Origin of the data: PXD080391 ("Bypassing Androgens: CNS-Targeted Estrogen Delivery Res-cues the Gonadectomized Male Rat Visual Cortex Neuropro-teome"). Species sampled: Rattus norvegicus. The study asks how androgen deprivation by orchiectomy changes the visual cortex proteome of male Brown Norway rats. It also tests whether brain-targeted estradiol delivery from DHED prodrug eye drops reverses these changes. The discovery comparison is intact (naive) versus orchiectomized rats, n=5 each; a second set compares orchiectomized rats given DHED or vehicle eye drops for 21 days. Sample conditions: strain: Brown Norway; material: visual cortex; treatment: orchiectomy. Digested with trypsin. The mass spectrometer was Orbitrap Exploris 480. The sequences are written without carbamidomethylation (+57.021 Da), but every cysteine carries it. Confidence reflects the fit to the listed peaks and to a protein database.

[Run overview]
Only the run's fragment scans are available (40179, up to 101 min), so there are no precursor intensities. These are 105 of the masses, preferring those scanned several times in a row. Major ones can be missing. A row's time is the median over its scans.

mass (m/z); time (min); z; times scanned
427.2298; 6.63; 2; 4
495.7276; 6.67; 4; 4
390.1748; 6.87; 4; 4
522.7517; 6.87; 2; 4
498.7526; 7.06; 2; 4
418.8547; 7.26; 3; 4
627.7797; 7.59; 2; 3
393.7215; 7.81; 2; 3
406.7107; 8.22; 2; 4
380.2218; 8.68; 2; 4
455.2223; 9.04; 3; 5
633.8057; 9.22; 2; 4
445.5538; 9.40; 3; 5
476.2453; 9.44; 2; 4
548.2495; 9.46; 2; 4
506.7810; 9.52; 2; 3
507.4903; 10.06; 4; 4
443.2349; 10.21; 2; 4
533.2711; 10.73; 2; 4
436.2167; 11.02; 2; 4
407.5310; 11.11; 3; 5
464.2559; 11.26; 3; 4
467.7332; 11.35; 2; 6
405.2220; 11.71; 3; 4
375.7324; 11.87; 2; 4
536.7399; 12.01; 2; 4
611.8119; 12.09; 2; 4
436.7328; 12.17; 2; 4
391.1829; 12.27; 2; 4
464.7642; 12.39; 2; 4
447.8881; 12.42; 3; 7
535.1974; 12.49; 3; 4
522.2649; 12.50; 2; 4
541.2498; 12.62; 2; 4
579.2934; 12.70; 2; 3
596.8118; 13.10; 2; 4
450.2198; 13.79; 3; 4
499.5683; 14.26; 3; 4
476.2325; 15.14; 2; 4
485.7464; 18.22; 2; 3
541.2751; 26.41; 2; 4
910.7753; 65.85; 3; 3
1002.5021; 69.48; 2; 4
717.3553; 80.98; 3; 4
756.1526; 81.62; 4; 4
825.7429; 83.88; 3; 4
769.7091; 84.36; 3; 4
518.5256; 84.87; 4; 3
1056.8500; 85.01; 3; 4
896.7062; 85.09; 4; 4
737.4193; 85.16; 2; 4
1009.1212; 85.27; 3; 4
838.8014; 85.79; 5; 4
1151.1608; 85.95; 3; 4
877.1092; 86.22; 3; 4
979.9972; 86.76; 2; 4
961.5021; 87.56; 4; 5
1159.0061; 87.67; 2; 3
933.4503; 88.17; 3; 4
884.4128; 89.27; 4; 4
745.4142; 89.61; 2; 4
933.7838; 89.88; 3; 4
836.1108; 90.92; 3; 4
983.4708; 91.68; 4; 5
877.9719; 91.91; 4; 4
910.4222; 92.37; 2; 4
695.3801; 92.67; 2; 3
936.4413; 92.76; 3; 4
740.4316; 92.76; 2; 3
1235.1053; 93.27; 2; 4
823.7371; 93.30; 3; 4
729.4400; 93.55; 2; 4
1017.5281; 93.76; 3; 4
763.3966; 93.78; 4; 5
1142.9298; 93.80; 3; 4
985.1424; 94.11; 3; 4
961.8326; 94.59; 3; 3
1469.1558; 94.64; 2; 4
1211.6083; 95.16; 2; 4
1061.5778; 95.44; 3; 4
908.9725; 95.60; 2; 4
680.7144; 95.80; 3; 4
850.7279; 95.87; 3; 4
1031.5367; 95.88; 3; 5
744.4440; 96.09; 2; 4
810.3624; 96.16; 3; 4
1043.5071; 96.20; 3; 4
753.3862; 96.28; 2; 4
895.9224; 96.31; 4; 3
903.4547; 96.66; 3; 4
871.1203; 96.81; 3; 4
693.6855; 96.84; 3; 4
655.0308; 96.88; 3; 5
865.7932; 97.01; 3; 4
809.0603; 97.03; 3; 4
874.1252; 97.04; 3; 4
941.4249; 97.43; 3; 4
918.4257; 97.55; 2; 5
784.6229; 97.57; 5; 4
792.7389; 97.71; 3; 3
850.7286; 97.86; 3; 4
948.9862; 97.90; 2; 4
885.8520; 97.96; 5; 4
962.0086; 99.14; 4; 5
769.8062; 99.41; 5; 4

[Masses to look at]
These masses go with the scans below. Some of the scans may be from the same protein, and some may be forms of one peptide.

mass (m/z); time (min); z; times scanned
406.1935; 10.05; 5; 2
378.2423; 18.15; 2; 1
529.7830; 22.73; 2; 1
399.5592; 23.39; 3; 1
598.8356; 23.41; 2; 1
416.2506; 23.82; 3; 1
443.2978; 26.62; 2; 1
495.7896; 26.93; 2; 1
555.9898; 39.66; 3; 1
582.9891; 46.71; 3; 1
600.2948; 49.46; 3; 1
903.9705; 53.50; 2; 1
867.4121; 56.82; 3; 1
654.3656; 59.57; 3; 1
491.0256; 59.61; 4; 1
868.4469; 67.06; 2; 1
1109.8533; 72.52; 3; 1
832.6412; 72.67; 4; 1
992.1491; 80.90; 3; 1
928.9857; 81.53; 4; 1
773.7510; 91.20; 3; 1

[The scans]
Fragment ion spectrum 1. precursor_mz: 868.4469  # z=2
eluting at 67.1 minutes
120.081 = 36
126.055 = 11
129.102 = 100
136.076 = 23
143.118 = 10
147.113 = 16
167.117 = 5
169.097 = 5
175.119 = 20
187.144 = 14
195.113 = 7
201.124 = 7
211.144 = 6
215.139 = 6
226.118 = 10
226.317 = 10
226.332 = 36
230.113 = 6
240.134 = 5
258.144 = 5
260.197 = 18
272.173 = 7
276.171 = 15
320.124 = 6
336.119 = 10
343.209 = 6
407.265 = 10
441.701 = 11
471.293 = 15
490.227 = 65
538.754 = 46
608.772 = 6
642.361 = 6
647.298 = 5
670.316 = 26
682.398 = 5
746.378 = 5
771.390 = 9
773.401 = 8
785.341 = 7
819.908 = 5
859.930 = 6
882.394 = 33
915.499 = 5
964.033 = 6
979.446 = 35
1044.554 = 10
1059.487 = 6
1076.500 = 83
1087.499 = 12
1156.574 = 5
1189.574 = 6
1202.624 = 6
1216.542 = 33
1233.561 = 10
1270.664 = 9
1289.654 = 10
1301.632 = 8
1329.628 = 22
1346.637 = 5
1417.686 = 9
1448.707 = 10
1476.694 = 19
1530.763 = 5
Match: TQTLRDQEDEIFKL
Confidence: 90%
Matched peaks:
ion	m/z
y2	260.197
y3	407.265
b2	230.113
b9	1087.499
b10	1216.542
b10 2+	608.772
b11	1329.628
b12	1476.694
a11	1301.632
a12	1448.707
precursor-NH3 2+	859.930
F immonium	120.081
Likely also present: SSSTGNLLDKDDLALPPPDYGTSSR, 3+, precursor 869.42. Ions: y1 175.119, b7 647.298, y6 670.316, y7 785.341, y8 882.394, y9 979.446, y10 1076.500, b12 1233.561, b13 1346.637, b14 1417.686, b15 1530.763

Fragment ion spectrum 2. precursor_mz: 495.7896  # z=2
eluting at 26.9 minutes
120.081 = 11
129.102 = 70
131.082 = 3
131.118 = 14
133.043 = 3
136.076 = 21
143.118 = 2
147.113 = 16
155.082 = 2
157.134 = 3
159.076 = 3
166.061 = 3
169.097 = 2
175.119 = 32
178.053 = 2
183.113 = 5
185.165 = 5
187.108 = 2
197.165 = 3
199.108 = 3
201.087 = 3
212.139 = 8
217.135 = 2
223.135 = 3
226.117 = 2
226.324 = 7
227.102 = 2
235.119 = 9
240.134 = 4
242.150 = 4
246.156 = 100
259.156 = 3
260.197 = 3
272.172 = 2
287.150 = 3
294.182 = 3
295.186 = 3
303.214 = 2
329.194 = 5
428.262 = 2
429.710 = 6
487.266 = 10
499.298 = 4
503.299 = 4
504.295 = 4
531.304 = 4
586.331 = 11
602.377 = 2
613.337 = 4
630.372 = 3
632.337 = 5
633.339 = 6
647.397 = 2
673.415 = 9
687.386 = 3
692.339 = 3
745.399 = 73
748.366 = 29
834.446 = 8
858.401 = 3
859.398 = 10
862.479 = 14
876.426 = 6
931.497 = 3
Match: KLYSAVPGR
Confidence: 90%
Matched peaks:
ion	m/z
y1	175.119
y3	329.194
y4	428.262
y5	499.298
y6	586.331
y8	862.479
Y immonium	136.076

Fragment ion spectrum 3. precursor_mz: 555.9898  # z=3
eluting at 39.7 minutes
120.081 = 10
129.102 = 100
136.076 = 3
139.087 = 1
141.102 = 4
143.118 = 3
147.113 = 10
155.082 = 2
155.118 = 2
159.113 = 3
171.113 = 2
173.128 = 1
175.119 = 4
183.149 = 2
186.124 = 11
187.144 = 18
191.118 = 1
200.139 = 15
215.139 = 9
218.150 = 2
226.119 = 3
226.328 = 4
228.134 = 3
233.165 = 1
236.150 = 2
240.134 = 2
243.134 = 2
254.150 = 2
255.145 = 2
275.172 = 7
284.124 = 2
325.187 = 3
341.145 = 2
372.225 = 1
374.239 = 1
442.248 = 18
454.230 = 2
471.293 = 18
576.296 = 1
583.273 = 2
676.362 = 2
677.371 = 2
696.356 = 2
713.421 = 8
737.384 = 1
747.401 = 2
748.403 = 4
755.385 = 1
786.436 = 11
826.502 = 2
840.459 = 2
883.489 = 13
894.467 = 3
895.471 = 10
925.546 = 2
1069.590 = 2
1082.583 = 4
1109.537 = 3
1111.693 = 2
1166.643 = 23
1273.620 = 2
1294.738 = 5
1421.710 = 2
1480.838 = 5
Match: GKSVKPGEGLELPVGAK
Confidence: 99%
Matched peaks:
ion	m/z
y1	147.113
y2	218.150
y3	275.172
y4	374.239
y5	471.293
y5 2+	236.150
y7	713.421
y8	826.502
y11	1069.590
y12	1166.643
y13	1294.738
y15	1480.838
b2	186.124
b4	372.225
b9	840.459
b11	1082.583
y1-H2O	129.102
y2-H2O	200.139
b3-H2O	255.145
internal-VGA	228.134
internal-PVG	254.150
internal-PGE	284.124
internal-PVGA	325.187
internal-PGEG	341.145
internal-PGEGL	454.230
internal-PGEGLE	583.273

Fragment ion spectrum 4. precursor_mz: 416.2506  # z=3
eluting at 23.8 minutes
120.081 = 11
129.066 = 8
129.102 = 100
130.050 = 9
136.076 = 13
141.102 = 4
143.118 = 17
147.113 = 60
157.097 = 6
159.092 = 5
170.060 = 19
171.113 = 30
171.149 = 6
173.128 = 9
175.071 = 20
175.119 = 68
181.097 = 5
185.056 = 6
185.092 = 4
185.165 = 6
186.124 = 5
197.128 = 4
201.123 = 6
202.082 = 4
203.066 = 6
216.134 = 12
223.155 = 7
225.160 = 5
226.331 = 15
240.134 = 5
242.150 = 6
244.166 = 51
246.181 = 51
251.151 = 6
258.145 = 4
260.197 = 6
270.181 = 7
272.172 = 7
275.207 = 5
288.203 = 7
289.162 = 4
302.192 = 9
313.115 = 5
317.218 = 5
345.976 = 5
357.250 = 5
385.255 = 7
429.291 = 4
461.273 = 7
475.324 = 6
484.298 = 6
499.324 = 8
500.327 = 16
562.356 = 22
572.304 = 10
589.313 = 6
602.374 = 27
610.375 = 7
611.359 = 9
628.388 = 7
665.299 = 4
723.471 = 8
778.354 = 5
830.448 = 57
Match: KLDSQISLSKK
Confidence: 90%
Matched peaks:
ion	m/z
y1	147.113
y2	275.207
y4	475.324
y5	562.356
b5	572.304
y1-H2O	129.102
b2-NH3	225.160

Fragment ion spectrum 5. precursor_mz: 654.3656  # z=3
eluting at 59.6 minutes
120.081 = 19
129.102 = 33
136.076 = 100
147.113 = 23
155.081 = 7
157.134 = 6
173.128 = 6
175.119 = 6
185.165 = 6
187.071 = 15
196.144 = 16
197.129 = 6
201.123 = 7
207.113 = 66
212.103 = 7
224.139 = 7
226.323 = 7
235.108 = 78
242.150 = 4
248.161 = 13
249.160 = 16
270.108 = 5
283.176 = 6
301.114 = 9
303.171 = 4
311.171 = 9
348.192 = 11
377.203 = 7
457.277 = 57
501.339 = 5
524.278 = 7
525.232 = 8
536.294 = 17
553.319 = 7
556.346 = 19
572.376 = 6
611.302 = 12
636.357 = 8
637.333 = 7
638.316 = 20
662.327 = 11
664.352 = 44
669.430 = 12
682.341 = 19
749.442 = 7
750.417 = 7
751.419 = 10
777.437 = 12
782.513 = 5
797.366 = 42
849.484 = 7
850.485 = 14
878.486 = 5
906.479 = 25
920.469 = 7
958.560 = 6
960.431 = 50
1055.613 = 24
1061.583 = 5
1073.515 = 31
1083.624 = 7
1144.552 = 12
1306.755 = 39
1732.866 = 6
Match: RLEHQLEPGDTLAGLALK
Confidence: 90%
Matched peaks:
ion	m/z
y1	147.113
y5	501.339
y6	572.376
y10	958.560
y11	1055.613
b4	536.294
b5	664.352
b6	777.437
b7	906.479
y1-H2O	129.102
a5	636.357
a6	749.442
a7	878.486

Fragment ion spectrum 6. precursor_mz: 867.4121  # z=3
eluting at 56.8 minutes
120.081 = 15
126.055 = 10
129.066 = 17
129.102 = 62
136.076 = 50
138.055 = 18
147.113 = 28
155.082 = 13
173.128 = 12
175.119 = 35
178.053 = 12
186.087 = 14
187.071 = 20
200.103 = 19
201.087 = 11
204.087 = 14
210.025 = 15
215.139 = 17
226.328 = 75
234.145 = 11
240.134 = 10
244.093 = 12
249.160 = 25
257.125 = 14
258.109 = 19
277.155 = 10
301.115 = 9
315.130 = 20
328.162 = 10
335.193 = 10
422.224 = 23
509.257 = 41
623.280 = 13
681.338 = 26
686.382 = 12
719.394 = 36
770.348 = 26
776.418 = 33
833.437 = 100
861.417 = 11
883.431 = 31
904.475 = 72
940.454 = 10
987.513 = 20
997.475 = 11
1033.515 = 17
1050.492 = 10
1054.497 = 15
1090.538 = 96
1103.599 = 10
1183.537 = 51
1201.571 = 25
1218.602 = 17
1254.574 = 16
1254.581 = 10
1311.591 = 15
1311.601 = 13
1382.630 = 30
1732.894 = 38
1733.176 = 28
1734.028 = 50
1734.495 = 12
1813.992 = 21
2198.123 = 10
Match: ELENHFLGGGEAGAQGEAGGPLSSTSK
Confidence: 99%
Matched peaks:
ion	m/z
y1	147.113
y2	234.145
y3	335.193
y4	422.224
y5	509.257
y7	719.394
y8	776.418
y9	833.437
y10	904.475
y11	1033.515
y12	1090.538
y13	1218.602
b5	623.280
b6	770.348
b7	883.431
b8	940.454
b9	997.475
b10	1054.497
b11	1183.537
b12	1254.574
b13	1311.601
b14	1382.630
y1-H2O	129.102
y13-NH3	1201.571
a2	215.139
precursor-H2O 3+	861.417
internal-AG	129.066
internal-GP	155.082
internal-QG	186.087
internal-GE	187.071
internal-AQ	200.103
internal-EA	201.087
internal-EN	244.093
internal-GAQ	257.125
internal-GEA	258.109
internal-GGGE	301.115
internal-QGE	315.130
internal-AGAQ	328.162
F immonium	120.081

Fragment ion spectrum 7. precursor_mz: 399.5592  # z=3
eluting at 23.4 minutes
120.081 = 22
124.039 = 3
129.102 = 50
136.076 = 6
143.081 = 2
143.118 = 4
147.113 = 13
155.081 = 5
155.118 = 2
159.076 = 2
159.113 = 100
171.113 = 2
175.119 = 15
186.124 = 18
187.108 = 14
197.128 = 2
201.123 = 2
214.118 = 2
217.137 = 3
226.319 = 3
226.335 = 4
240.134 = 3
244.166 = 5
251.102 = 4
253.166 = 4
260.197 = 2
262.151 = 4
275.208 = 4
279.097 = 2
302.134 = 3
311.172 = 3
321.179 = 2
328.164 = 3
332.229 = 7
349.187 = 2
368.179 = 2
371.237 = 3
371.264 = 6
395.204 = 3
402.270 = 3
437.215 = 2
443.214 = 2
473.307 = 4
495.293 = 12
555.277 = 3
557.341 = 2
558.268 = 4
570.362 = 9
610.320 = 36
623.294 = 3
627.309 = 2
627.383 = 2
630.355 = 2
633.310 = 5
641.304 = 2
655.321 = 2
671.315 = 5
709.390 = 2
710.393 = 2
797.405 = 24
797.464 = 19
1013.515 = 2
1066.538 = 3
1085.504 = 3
Match: AKGPESGPAAALK
Confidence: 90%
Matched peaks:
ion	m/z
y1	147.113
y2	260.197
y4	402.270
y5	473.307
y6	570.362
y7	627.383
b7	627.309
y1-H2O	129.102
b3-NH3	240.134
b3-H2O 2+	120.081

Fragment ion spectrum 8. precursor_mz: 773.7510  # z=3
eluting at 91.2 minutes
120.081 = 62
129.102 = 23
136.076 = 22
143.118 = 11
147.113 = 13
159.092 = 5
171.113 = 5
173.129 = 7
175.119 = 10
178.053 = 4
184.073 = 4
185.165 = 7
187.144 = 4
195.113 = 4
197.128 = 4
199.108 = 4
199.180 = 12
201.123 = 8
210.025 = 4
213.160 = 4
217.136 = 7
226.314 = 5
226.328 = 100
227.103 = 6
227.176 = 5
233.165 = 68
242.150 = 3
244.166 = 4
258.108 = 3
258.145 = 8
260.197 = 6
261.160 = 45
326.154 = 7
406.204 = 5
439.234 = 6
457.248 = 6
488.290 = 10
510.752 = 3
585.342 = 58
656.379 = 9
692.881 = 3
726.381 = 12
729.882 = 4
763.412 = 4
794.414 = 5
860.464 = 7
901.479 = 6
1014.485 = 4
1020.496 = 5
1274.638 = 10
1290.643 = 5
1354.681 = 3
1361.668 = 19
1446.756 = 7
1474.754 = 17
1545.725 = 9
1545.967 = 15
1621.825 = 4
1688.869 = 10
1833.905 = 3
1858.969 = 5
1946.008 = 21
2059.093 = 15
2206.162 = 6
Match: IFLSGITEEERQFLAPPMLK
Confidence: 99%
Matched peaks:
ion	m/z
y1	147.113
y2	260.197
y4	488.290
y5	585.342
y6	656.379
y13 2+	794.414
y14	1688.869
y15 2+	901.479
y16	1858.969
y17	1946.008
y18	2059.093
y19	2206.162
b2	261.160
y1-H2O	129.102
a2	233.165
internal-GI-CO	143.118
internal-GI	171.113
internal-LS-CO	173.129
internal-PP	195.113
internal-LS	201.123
internal-LSG	258.145
internal-PPM	326.154
F immonium	120.081

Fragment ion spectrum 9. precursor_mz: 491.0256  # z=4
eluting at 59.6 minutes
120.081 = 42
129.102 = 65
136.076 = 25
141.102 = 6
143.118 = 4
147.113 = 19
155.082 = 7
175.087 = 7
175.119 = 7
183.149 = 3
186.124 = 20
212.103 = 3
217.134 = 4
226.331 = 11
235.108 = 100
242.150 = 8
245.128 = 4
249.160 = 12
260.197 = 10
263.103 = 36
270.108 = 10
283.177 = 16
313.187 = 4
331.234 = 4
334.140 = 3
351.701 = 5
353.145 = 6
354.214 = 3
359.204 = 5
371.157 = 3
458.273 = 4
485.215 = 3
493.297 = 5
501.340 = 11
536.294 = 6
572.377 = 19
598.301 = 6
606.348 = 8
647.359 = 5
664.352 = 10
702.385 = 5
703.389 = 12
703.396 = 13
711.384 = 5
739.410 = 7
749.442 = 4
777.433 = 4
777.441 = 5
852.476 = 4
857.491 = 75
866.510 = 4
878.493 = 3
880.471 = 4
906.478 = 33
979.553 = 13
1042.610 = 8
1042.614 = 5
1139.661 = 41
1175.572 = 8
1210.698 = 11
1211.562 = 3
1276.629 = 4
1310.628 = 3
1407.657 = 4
Same neutral mass as scan 5, at another charge and at about the same time. Recurring here: that scan's b4, b5, b6, b7, y1, y5 and y6.
Match: RLEHQLEPGDTLAGLALK
Confidence: 99%
Matched peaks:
ion	m/z
y1	147.113
y2	260.197
y3	331.234
y5	501.340
y6	572.377
b4	536.294
b5	664.352
b6	777.433
b7	906.478
b10	1175.572
b11	1276.629
y1-H2O	129.102
a6	749.442
Likely also present: DFAPGKPLNCIIK, 3+, precursor 491.60. Ions: b2 263.103, b3 334.140, y5 647.359, y7 857.491, y9 1042.610, y10 1139.661, y11 1210.698

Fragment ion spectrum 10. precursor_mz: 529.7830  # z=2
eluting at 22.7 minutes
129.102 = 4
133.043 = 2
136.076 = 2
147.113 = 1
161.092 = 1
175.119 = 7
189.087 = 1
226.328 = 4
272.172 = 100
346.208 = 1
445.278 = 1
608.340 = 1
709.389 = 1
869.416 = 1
Match: TQAVGAVEQR
Confidence: 60%
Other contenders: MPQSLGALGGK (5%)
The evidence is split between these peptides.
Matched peaks for the leading candidate:
ion	m/z
y1	175.119
Likely also present: STCTYVGAAK, 2+, precursor 529.25. Ions: y1 147.113, b2 189.087, y4 346.208, y5 445.278, y6 608.340, y7 709.389, y8 869.416

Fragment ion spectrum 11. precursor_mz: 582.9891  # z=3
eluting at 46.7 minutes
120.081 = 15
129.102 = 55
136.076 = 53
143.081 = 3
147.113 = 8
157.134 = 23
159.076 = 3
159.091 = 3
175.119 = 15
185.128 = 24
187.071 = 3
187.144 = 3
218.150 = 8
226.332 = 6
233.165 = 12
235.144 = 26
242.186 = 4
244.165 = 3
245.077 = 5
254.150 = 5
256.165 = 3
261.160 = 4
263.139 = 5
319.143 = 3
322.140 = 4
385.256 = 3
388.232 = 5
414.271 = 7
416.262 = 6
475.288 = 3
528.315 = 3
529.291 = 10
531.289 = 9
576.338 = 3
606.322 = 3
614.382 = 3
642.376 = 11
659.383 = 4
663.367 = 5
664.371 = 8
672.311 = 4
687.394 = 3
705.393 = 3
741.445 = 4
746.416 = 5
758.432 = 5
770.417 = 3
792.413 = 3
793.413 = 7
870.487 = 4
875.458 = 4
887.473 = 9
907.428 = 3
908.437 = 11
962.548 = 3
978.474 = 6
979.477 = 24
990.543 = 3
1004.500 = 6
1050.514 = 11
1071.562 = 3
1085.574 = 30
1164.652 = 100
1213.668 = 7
Match: VYGTIKPAFNQNPVAK
Confidence: 99%
Matched peaks:
ion	m/z
y1	147.113
y2	218.150
y4	414.271
y5	528.315
y7	770.417
y10	1085.574
y11	1213.668
b2	263.139
y1-H2O	129.102
y13-H2O 2+	705.393
b15-NH3 2+	792.413
a2	235.144
internal-YGT	322.140
internal-PAFNQN	672.311
F immonium	120.081
Y immonium	136.076

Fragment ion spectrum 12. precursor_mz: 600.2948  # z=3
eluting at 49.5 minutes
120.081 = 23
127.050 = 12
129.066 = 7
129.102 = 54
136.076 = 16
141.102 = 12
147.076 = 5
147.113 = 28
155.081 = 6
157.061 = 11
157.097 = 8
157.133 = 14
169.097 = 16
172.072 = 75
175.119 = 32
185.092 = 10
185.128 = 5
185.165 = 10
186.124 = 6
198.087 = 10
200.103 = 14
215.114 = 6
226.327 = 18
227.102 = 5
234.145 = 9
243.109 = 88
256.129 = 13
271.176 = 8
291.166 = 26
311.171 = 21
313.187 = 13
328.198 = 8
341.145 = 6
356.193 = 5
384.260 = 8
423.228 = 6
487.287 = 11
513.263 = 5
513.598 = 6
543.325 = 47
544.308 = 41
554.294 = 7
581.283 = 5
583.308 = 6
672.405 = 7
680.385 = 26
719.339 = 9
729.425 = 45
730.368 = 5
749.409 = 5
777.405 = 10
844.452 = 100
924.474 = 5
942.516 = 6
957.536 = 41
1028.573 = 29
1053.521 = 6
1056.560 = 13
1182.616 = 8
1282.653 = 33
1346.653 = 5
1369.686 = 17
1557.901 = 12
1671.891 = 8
Match: SSSPASPENYVHPLTGR
Confidence: 90%
Matched peaks:
ion	m/z
y1	175.119
y5	543.325
y6	680.385
y8	942.516
y9	1056.560
y11	1282.653
y12	1369.686
y14 3+	513.263
y2-NH3	215.114
b2-H2O	157.061
b4-H2O	341.145
a2	147.076
Y immonium	136.076
y14 3+ iso1	513.598

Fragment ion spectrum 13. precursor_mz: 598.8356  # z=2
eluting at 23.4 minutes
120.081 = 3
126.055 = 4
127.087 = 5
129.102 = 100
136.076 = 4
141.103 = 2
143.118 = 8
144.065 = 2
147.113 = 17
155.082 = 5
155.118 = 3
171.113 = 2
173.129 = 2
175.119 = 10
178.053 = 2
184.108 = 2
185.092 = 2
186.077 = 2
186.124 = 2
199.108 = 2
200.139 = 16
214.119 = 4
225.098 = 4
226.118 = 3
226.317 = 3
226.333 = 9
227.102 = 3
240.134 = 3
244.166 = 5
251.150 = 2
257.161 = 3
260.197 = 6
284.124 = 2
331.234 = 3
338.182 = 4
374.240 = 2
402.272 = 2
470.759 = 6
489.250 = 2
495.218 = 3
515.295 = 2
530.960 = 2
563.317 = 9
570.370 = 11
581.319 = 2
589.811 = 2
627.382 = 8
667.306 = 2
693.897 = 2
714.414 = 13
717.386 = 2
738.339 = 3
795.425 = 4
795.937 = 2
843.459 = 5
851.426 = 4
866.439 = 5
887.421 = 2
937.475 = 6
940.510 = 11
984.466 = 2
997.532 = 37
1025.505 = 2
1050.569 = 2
The same neutral mass as scan 7, in a different charge state and at about the same time. Recurring here: scan 7's y1, y2, y4 and y7.
Match: AKGPESGPAAALK
Confidence: 99%
Matched peaks:
ion	m/z
y1	147.113
y2	260.197
y3	331.234
y4	402.272
y7	627.382
y8	714.414
y9	843.459
y10	940.510
y10 2+	470.759
y11	997.532
y12 2+	563.317
b2	200.139
b3	257.161
b10	866.439
b11	937.475
y1-H2O	129.102
b3-NH3	240.134
internal-GP-CO	127.087
internal-GP	155.082
internal-KG	186.124
internal-PE-CO	199.108
internal-AAA	214.119
internal-GPA	226.118
internal-PE	227.102
internal-GPE	284.124

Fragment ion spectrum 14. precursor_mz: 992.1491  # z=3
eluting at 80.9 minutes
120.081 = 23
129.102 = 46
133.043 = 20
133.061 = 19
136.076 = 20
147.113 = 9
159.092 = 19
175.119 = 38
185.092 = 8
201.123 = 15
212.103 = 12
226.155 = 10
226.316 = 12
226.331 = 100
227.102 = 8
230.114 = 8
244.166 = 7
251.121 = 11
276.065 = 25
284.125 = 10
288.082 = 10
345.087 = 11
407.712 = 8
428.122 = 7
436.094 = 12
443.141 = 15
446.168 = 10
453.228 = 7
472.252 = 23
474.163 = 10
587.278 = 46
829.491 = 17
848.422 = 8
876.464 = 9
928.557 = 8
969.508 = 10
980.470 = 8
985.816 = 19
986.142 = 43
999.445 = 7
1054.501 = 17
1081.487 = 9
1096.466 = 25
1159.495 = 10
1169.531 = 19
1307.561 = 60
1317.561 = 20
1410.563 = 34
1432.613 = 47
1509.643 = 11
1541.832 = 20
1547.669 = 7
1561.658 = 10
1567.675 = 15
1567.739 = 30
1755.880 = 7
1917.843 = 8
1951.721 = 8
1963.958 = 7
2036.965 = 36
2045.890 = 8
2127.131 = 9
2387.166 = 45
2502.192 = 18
Match: FMQTFVLAPEGSVPNKFYVHNDMFR
Confidence: 90%
Matched peaks:
ion	m/z
y1	175.119
y3	453.228
y8	1081.487
y12	1567.739
y17	2036.965
y18 2+	1054.501
a2	251.121
precursor-H2O 3+	986.142
F immonium	120.081
Y immonium	136.076

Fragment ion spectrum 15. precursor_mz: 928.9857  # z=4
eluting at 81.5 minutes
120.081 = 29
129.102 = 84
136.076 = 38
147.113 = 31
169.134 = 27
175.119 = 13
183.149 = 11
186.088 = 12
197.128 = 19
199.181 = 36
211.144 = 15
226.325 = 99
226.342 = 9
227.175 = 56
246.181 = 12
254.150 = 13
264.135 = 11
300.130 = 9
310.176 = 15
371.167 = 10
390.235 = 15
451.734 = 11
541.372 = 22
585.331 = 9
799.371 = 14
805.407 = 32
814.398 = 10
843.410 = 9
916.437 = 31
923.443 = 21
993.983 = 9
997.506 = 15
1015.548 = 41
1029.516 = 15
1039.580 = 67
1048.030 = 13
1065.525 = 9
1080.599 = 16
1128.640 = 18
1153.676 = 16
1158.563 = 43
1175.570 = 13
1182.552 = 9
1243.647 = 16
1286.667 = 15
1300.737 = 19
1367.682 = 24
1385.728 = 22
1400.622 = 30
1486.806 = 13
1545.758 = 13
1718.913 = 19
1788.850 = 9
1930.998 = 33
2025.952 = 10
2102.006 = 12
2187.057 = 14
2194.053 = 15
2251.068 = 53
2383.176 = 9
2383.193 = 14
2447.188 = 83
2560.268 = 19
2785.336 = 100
Match: no confident match
Several fragments fit a peptide of similar m/z: SRLEVTDDLEKVCNEVVDTCLYK, 3+, precursor 929.12. Ions: y1 147.113, y2 310.176, b5 585.331, y6 799.371, b8 916.437, y8 997.506, b9 1029.516, b10 1158.563, b11 1286.667, b12 1385.728, y11 1400.622, b13 1545.758, b15 1788.850, b18 2102.006

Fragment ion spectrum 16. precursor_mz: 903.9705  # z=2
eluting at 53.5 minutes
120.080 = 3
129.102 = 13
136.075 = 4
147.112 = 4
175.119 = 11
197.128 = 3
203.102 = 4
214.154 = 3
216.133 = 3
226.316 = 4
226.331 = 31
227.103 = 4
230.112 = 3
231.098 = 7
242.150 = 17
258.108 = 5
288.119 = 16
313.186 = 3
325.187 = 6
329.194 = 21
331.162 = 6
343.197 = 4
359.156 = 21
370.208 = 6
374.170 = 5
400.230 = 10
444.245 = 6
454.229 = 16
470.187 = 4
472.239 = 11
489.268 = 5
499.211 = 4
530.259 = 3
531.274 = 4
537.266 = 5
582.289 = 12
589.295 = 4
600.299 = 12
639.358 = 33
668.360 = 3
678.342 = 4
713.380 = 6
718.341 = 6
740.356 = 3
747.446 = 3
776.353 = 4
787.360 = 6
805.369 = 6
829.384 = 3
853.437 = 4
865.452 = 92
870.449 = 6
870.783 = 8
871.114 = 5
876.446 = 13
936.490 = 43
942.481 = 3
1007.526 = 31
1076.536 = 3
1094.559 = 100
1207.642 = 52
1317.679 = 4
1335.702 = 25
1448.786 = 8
Match: TEGALQISAAPEPAAAPGR
Confidence: 99%
Matched peaks:
ion	m/z
y1	175.119
y3	329.194
y4	400.230
y7	639.358
y9	865.452
y10	936.490
y11	1007.526
y12	1094.559
y13	1207.642
y14	1335.702
y14 2+	668.360
y15	1448.786
b2	231.098
b3	288.119
b4	359.156
b5	472.239
b6	600.299
b7	713.380
b10	942.481
b5-H2O	454.229
b6-H2O	582.289
a2	203.102
a4	331.162
a5	444.245
internal-LQ-CO	214.154
internal-PE	227.103
internal-SAA	230.112
internal-LQ	242.150
internal-EGA	258.108
internal-ALQ	313.186
internal-ISAA	343.197
internal-GALQ	370.208
internal-PEPAAA	537.266

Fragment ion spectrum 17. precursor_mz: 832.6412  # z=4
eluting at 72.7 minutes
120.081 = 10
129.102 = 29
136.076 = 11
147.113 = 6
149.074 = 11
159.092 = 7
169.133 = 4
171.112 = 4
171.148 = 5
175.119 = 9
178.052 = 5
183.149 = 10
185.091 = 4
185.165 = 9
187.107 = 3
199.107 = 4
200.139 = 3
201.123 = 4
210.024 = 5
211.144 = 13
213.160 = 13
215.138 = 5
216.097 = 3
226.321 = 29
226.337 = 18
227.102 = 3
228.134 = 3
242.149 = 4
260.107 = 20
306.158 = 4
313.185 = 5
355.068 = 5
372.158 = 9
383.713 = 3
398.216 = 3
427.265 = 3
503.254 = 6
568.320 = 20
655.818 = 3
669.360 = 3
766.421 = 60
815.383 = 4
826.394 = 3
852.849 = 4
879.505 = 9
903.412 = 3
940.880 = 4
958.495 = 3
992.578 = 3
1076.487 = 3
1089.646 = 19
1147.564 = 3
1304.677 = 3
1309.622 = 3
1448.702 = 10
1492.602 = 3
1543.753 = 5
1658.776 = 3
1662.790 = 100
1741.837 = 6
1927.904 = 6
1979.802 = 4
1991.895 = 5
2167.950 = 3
Match: MQPSKFPEEGGFGDEDETEQPLLPTPGAAPR
Confidence: 90%
Matched peaks:
ion	m/z
y1	175.119
y6	568.320
y8	766.421
y8 2+	383.713
y9	879.505
y10	992.578
y11	1089.646
b2	260.107
b17 2+	940.880
internal-PSK	313.185
F immonium	120.081

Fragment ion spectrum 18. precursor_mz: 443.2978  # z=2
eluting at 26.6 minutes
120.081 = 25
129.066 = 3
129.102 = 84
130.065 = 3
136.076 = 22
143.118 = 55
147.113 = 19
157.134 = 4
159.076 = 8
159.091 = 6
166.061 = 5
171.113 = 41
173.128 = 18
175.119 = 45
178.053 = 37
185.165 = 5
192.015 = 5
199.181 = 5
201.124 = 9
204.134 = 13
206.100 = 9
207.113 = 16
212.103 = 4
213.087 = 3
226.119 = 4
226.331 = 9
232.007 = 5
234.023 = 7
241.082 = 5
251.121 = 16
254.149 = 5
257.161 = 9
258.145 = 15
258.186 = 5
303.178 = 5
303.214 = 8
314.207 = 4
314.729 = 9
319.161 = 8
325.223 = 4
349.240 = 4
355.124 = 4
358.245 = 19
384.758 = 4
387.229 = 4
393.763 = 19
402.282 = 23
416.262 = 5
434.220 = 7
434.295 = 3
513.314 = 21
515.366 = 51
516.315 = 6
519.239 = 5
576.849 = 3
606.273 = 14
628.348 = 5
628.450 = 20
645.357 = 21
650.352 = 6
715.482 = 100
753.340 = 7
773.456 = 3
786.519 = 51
Match: VASLLVKR
Confidence: 99%
Matched peaks:
ion	m/z
y1	175.119
y2	303.214
y3	402.282
y4	515.366
y4 2+	258.186
y5	628.450
y5 2+	314.729
y6	715.482
y6 2+	358.245
y7	786.519
y7 2+	393.763
b2	171.113
b3	258.145
y6-H2O 2+	349.240
y7-H2O 2+	384.758
a2	143.118
precursor-H2O 2+	434.295
internal-AS	159.076
internal-SL-CO	173.128
internal-SL	201.124
internal-SLL	314.207

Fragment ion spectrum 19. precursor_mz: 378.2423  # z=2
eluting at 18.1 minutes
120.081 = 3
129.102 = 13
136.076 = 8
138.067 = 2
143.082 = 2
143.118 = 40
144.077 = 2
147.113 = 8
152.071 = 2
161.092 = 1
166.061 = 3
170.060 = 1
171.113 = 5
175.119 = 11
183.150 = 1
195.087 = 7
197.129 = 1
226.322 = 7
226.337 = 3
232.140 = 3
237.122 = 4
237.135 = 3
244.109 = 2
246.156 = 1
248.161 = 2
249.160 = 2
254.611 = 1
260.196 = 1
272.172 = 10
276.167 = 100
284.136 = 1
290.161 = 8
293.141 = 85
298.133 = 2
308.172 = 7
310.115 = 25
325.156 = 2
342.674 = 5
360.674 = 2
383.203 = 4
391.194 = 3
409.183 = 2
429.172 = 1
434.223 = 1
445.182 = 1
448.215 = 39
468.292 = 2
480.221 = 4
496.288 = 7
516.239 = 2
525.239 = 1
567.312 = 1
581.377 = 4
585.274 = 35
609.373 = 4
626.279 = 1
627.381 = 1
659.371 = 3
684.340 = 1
Match: PKGNVLK
Confidence: 55%
Matched peaks:
ion	m/z
y1	147.113
y2	260.196
b5	496.288
b6	609.373
y1-H2O	129.102
a5	468.292
a6	581.377

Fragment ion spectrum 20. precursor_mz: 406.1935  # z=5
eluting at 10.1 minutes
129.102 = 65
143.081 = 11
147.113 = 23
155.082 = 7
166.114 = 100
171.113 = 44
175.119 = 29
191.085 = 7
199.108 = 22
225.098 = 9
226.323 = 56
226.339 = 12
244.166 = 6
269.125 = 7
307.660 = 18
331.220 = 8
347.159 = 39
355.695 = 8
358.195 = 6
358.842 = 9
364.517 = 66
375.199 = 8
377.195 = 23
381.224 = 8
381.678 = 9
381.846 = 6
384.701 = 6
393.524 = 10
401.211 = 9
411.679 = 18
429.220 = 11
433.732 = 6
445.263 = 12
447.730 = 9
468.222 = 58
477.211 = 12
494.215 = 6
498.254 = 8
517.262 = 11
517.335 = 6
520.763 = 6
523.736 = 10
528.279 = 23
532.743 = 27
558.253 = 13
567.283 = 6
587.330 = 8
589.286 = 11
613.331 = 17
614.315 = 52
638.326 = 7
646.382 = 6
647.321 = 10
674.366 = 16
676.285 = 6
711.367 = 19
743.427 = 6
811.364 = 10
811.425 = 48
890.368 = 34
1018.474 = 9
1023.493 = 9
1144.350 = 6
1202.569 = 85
Match: GPRPGRGDTEQNDSDNRR
Confidence: 90%
Matched peaks:
ion	m/z
y1	175.119
y2	331.220
y2 2+	166.114
y3	445.263
y5	647.321
y6 2+	381.678
b2	155.082
b9 2+	447.730
b10	1023.493
y8-NH3 2+	494.215

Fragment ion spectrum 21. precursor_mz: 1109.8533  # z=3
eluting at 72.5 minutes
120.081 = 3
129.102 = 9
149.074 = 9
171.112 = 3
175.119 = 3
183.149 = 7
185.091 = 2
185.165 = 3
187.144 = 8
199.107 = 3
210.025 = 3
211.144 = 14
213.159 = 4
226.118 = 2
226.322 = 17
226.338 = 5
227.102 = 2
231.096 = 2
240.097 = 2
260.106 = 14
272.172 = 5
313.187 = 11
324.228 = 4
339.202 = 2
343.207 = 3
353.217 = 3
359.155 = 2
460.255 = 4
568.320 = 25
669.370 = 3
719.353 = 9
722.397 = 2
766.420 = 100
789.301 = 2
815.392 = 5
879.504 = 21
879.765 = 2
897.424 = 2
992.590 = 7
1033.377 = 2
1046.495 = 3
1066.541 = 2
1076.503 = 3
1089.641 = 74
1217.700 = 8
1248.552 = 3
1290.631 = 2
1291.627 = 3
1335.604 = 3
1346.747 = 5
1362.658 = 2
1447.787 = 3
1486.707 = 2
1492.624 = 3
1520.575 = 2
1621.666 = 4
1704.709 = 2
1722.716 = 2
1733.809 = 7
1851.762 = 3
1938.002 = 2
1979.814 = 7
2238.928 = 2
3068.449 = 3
Same neutral mass as scan 17, in a different charge state and at about the same time. Shared peaks include scan 17's b2, y1, y6, y8, y9, y10 and y11.
Match: MQPSKFPEEGGFGDEDETEQPLLPTPGAAPR
Confidence: 99%
Matched peaks:
ion	m/z
y1	175.119
y2	272.172
y3	343.207
y6	568.320
y7	669.370
y8	766.420
y9	879.504
y10	992.590
y11	1089.641
y12	1217.700
y13	1346.747
y14	1447.787
y29	3068.449
b2	260.106
b6	719.353
b12	1335.604
b20	2238.928
internal-PT-CO	171.112
internal-PL-CO	183.149
internal-PS	185.091
internal-PT	199.107
internal-PL	211.144
internal-QP	226.118
internal-PE	227.102
internal-ET	231.096
internal-PSK	313.187
internal-PLL	324.228
internal-QPL	339.202
internal-TEQ	359.155
internal-PSKF	460.255
F immonium	120.081

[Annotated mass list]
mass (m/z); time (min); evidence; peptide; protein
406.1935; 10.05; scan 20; GPRPGRGDTEQNDSDNRR; G3bp2
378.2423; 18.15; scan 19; PKGNVLK (uncertain); -
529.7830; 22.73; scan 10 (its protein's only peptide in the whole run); TQAVGAVEQR (uncertain); Kti12, if the peptide is right (rests on one peptide)
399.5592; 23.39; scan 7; AKGPESGPAAALK; Shank2
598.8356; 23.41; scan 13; AKGPESGPAAALK; Shank2
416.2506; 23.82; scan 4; KLDSQISLSKK; Lysmd1
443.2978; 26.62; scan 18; VASLLVKR; Hprt1
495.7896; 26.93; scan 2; KLYSAVPGR; Shank2 (or a close relative)
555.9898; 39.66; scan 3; GKSVKPGEGLELPVGAK; Shank2
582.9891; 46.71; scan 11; VYGTIKPAFNQNPVAK; Shank2
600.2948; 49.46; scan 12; SSSPASPENYVHPLTGR; Shank2
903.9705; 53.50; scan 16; TEGALQISAAPEPAAAPGR; Shank2
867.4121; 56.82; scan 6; ELENHFLGGGEAGAQGEAGGPLSSTSK; Shank2
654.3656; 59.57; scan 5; RLEHQLEPGDTLAGLALK; Lysmd1
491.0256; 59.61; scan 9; RLEHQLEPGDTLAGLALK; Lysmd1
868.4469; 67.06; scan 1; TQTLRDQEDEIFKL; Lysmd1
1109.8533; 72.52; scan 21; MQPSKFPEEGGFGDEDETEQPLLPTPGAAPR; Shank2
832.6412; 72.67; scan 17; MQPSKFPEEGGFGDEDETEQPLLPTPGAAPR; Shank2
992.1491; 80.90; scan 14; FMQTFVLAPEGSVPNKFYVHNDMFR; G3bp2
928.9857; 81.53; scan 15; no label; -
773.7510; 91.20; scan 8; IFLSGITEEERQFLAPPMLK; Shank2

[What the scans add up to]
- Scans 1, 4, 5 and 9: 3 peptides of LysM and putative peptidoglycan-binding domain-containing protein 1 (Lysmd1, Q5HZA4). These scans cover residues 39-56, 160-170 and 214-227 of its 227 residues.
- Scans 2, 3, 6, 7, 8, 11, 12, 13, 16, 17 and 21: 9 peptides of SH3 and multiple ankyrin repeat domains protein 2 (Shank2, Q9QX74). These scans cover residues 143-151, 480-499, 542-557, 746-833, 980-998 and 1262-1278 of its 1474 residues. 1 of the peptides could also come from a close relative.
- Scans 14 and 20: 2 peptides of G3BP stress granule assembly factor 2 (G3bp2, A0ABK0L449). These scans cover residues 125-149 and 323-340 of its 499 residues.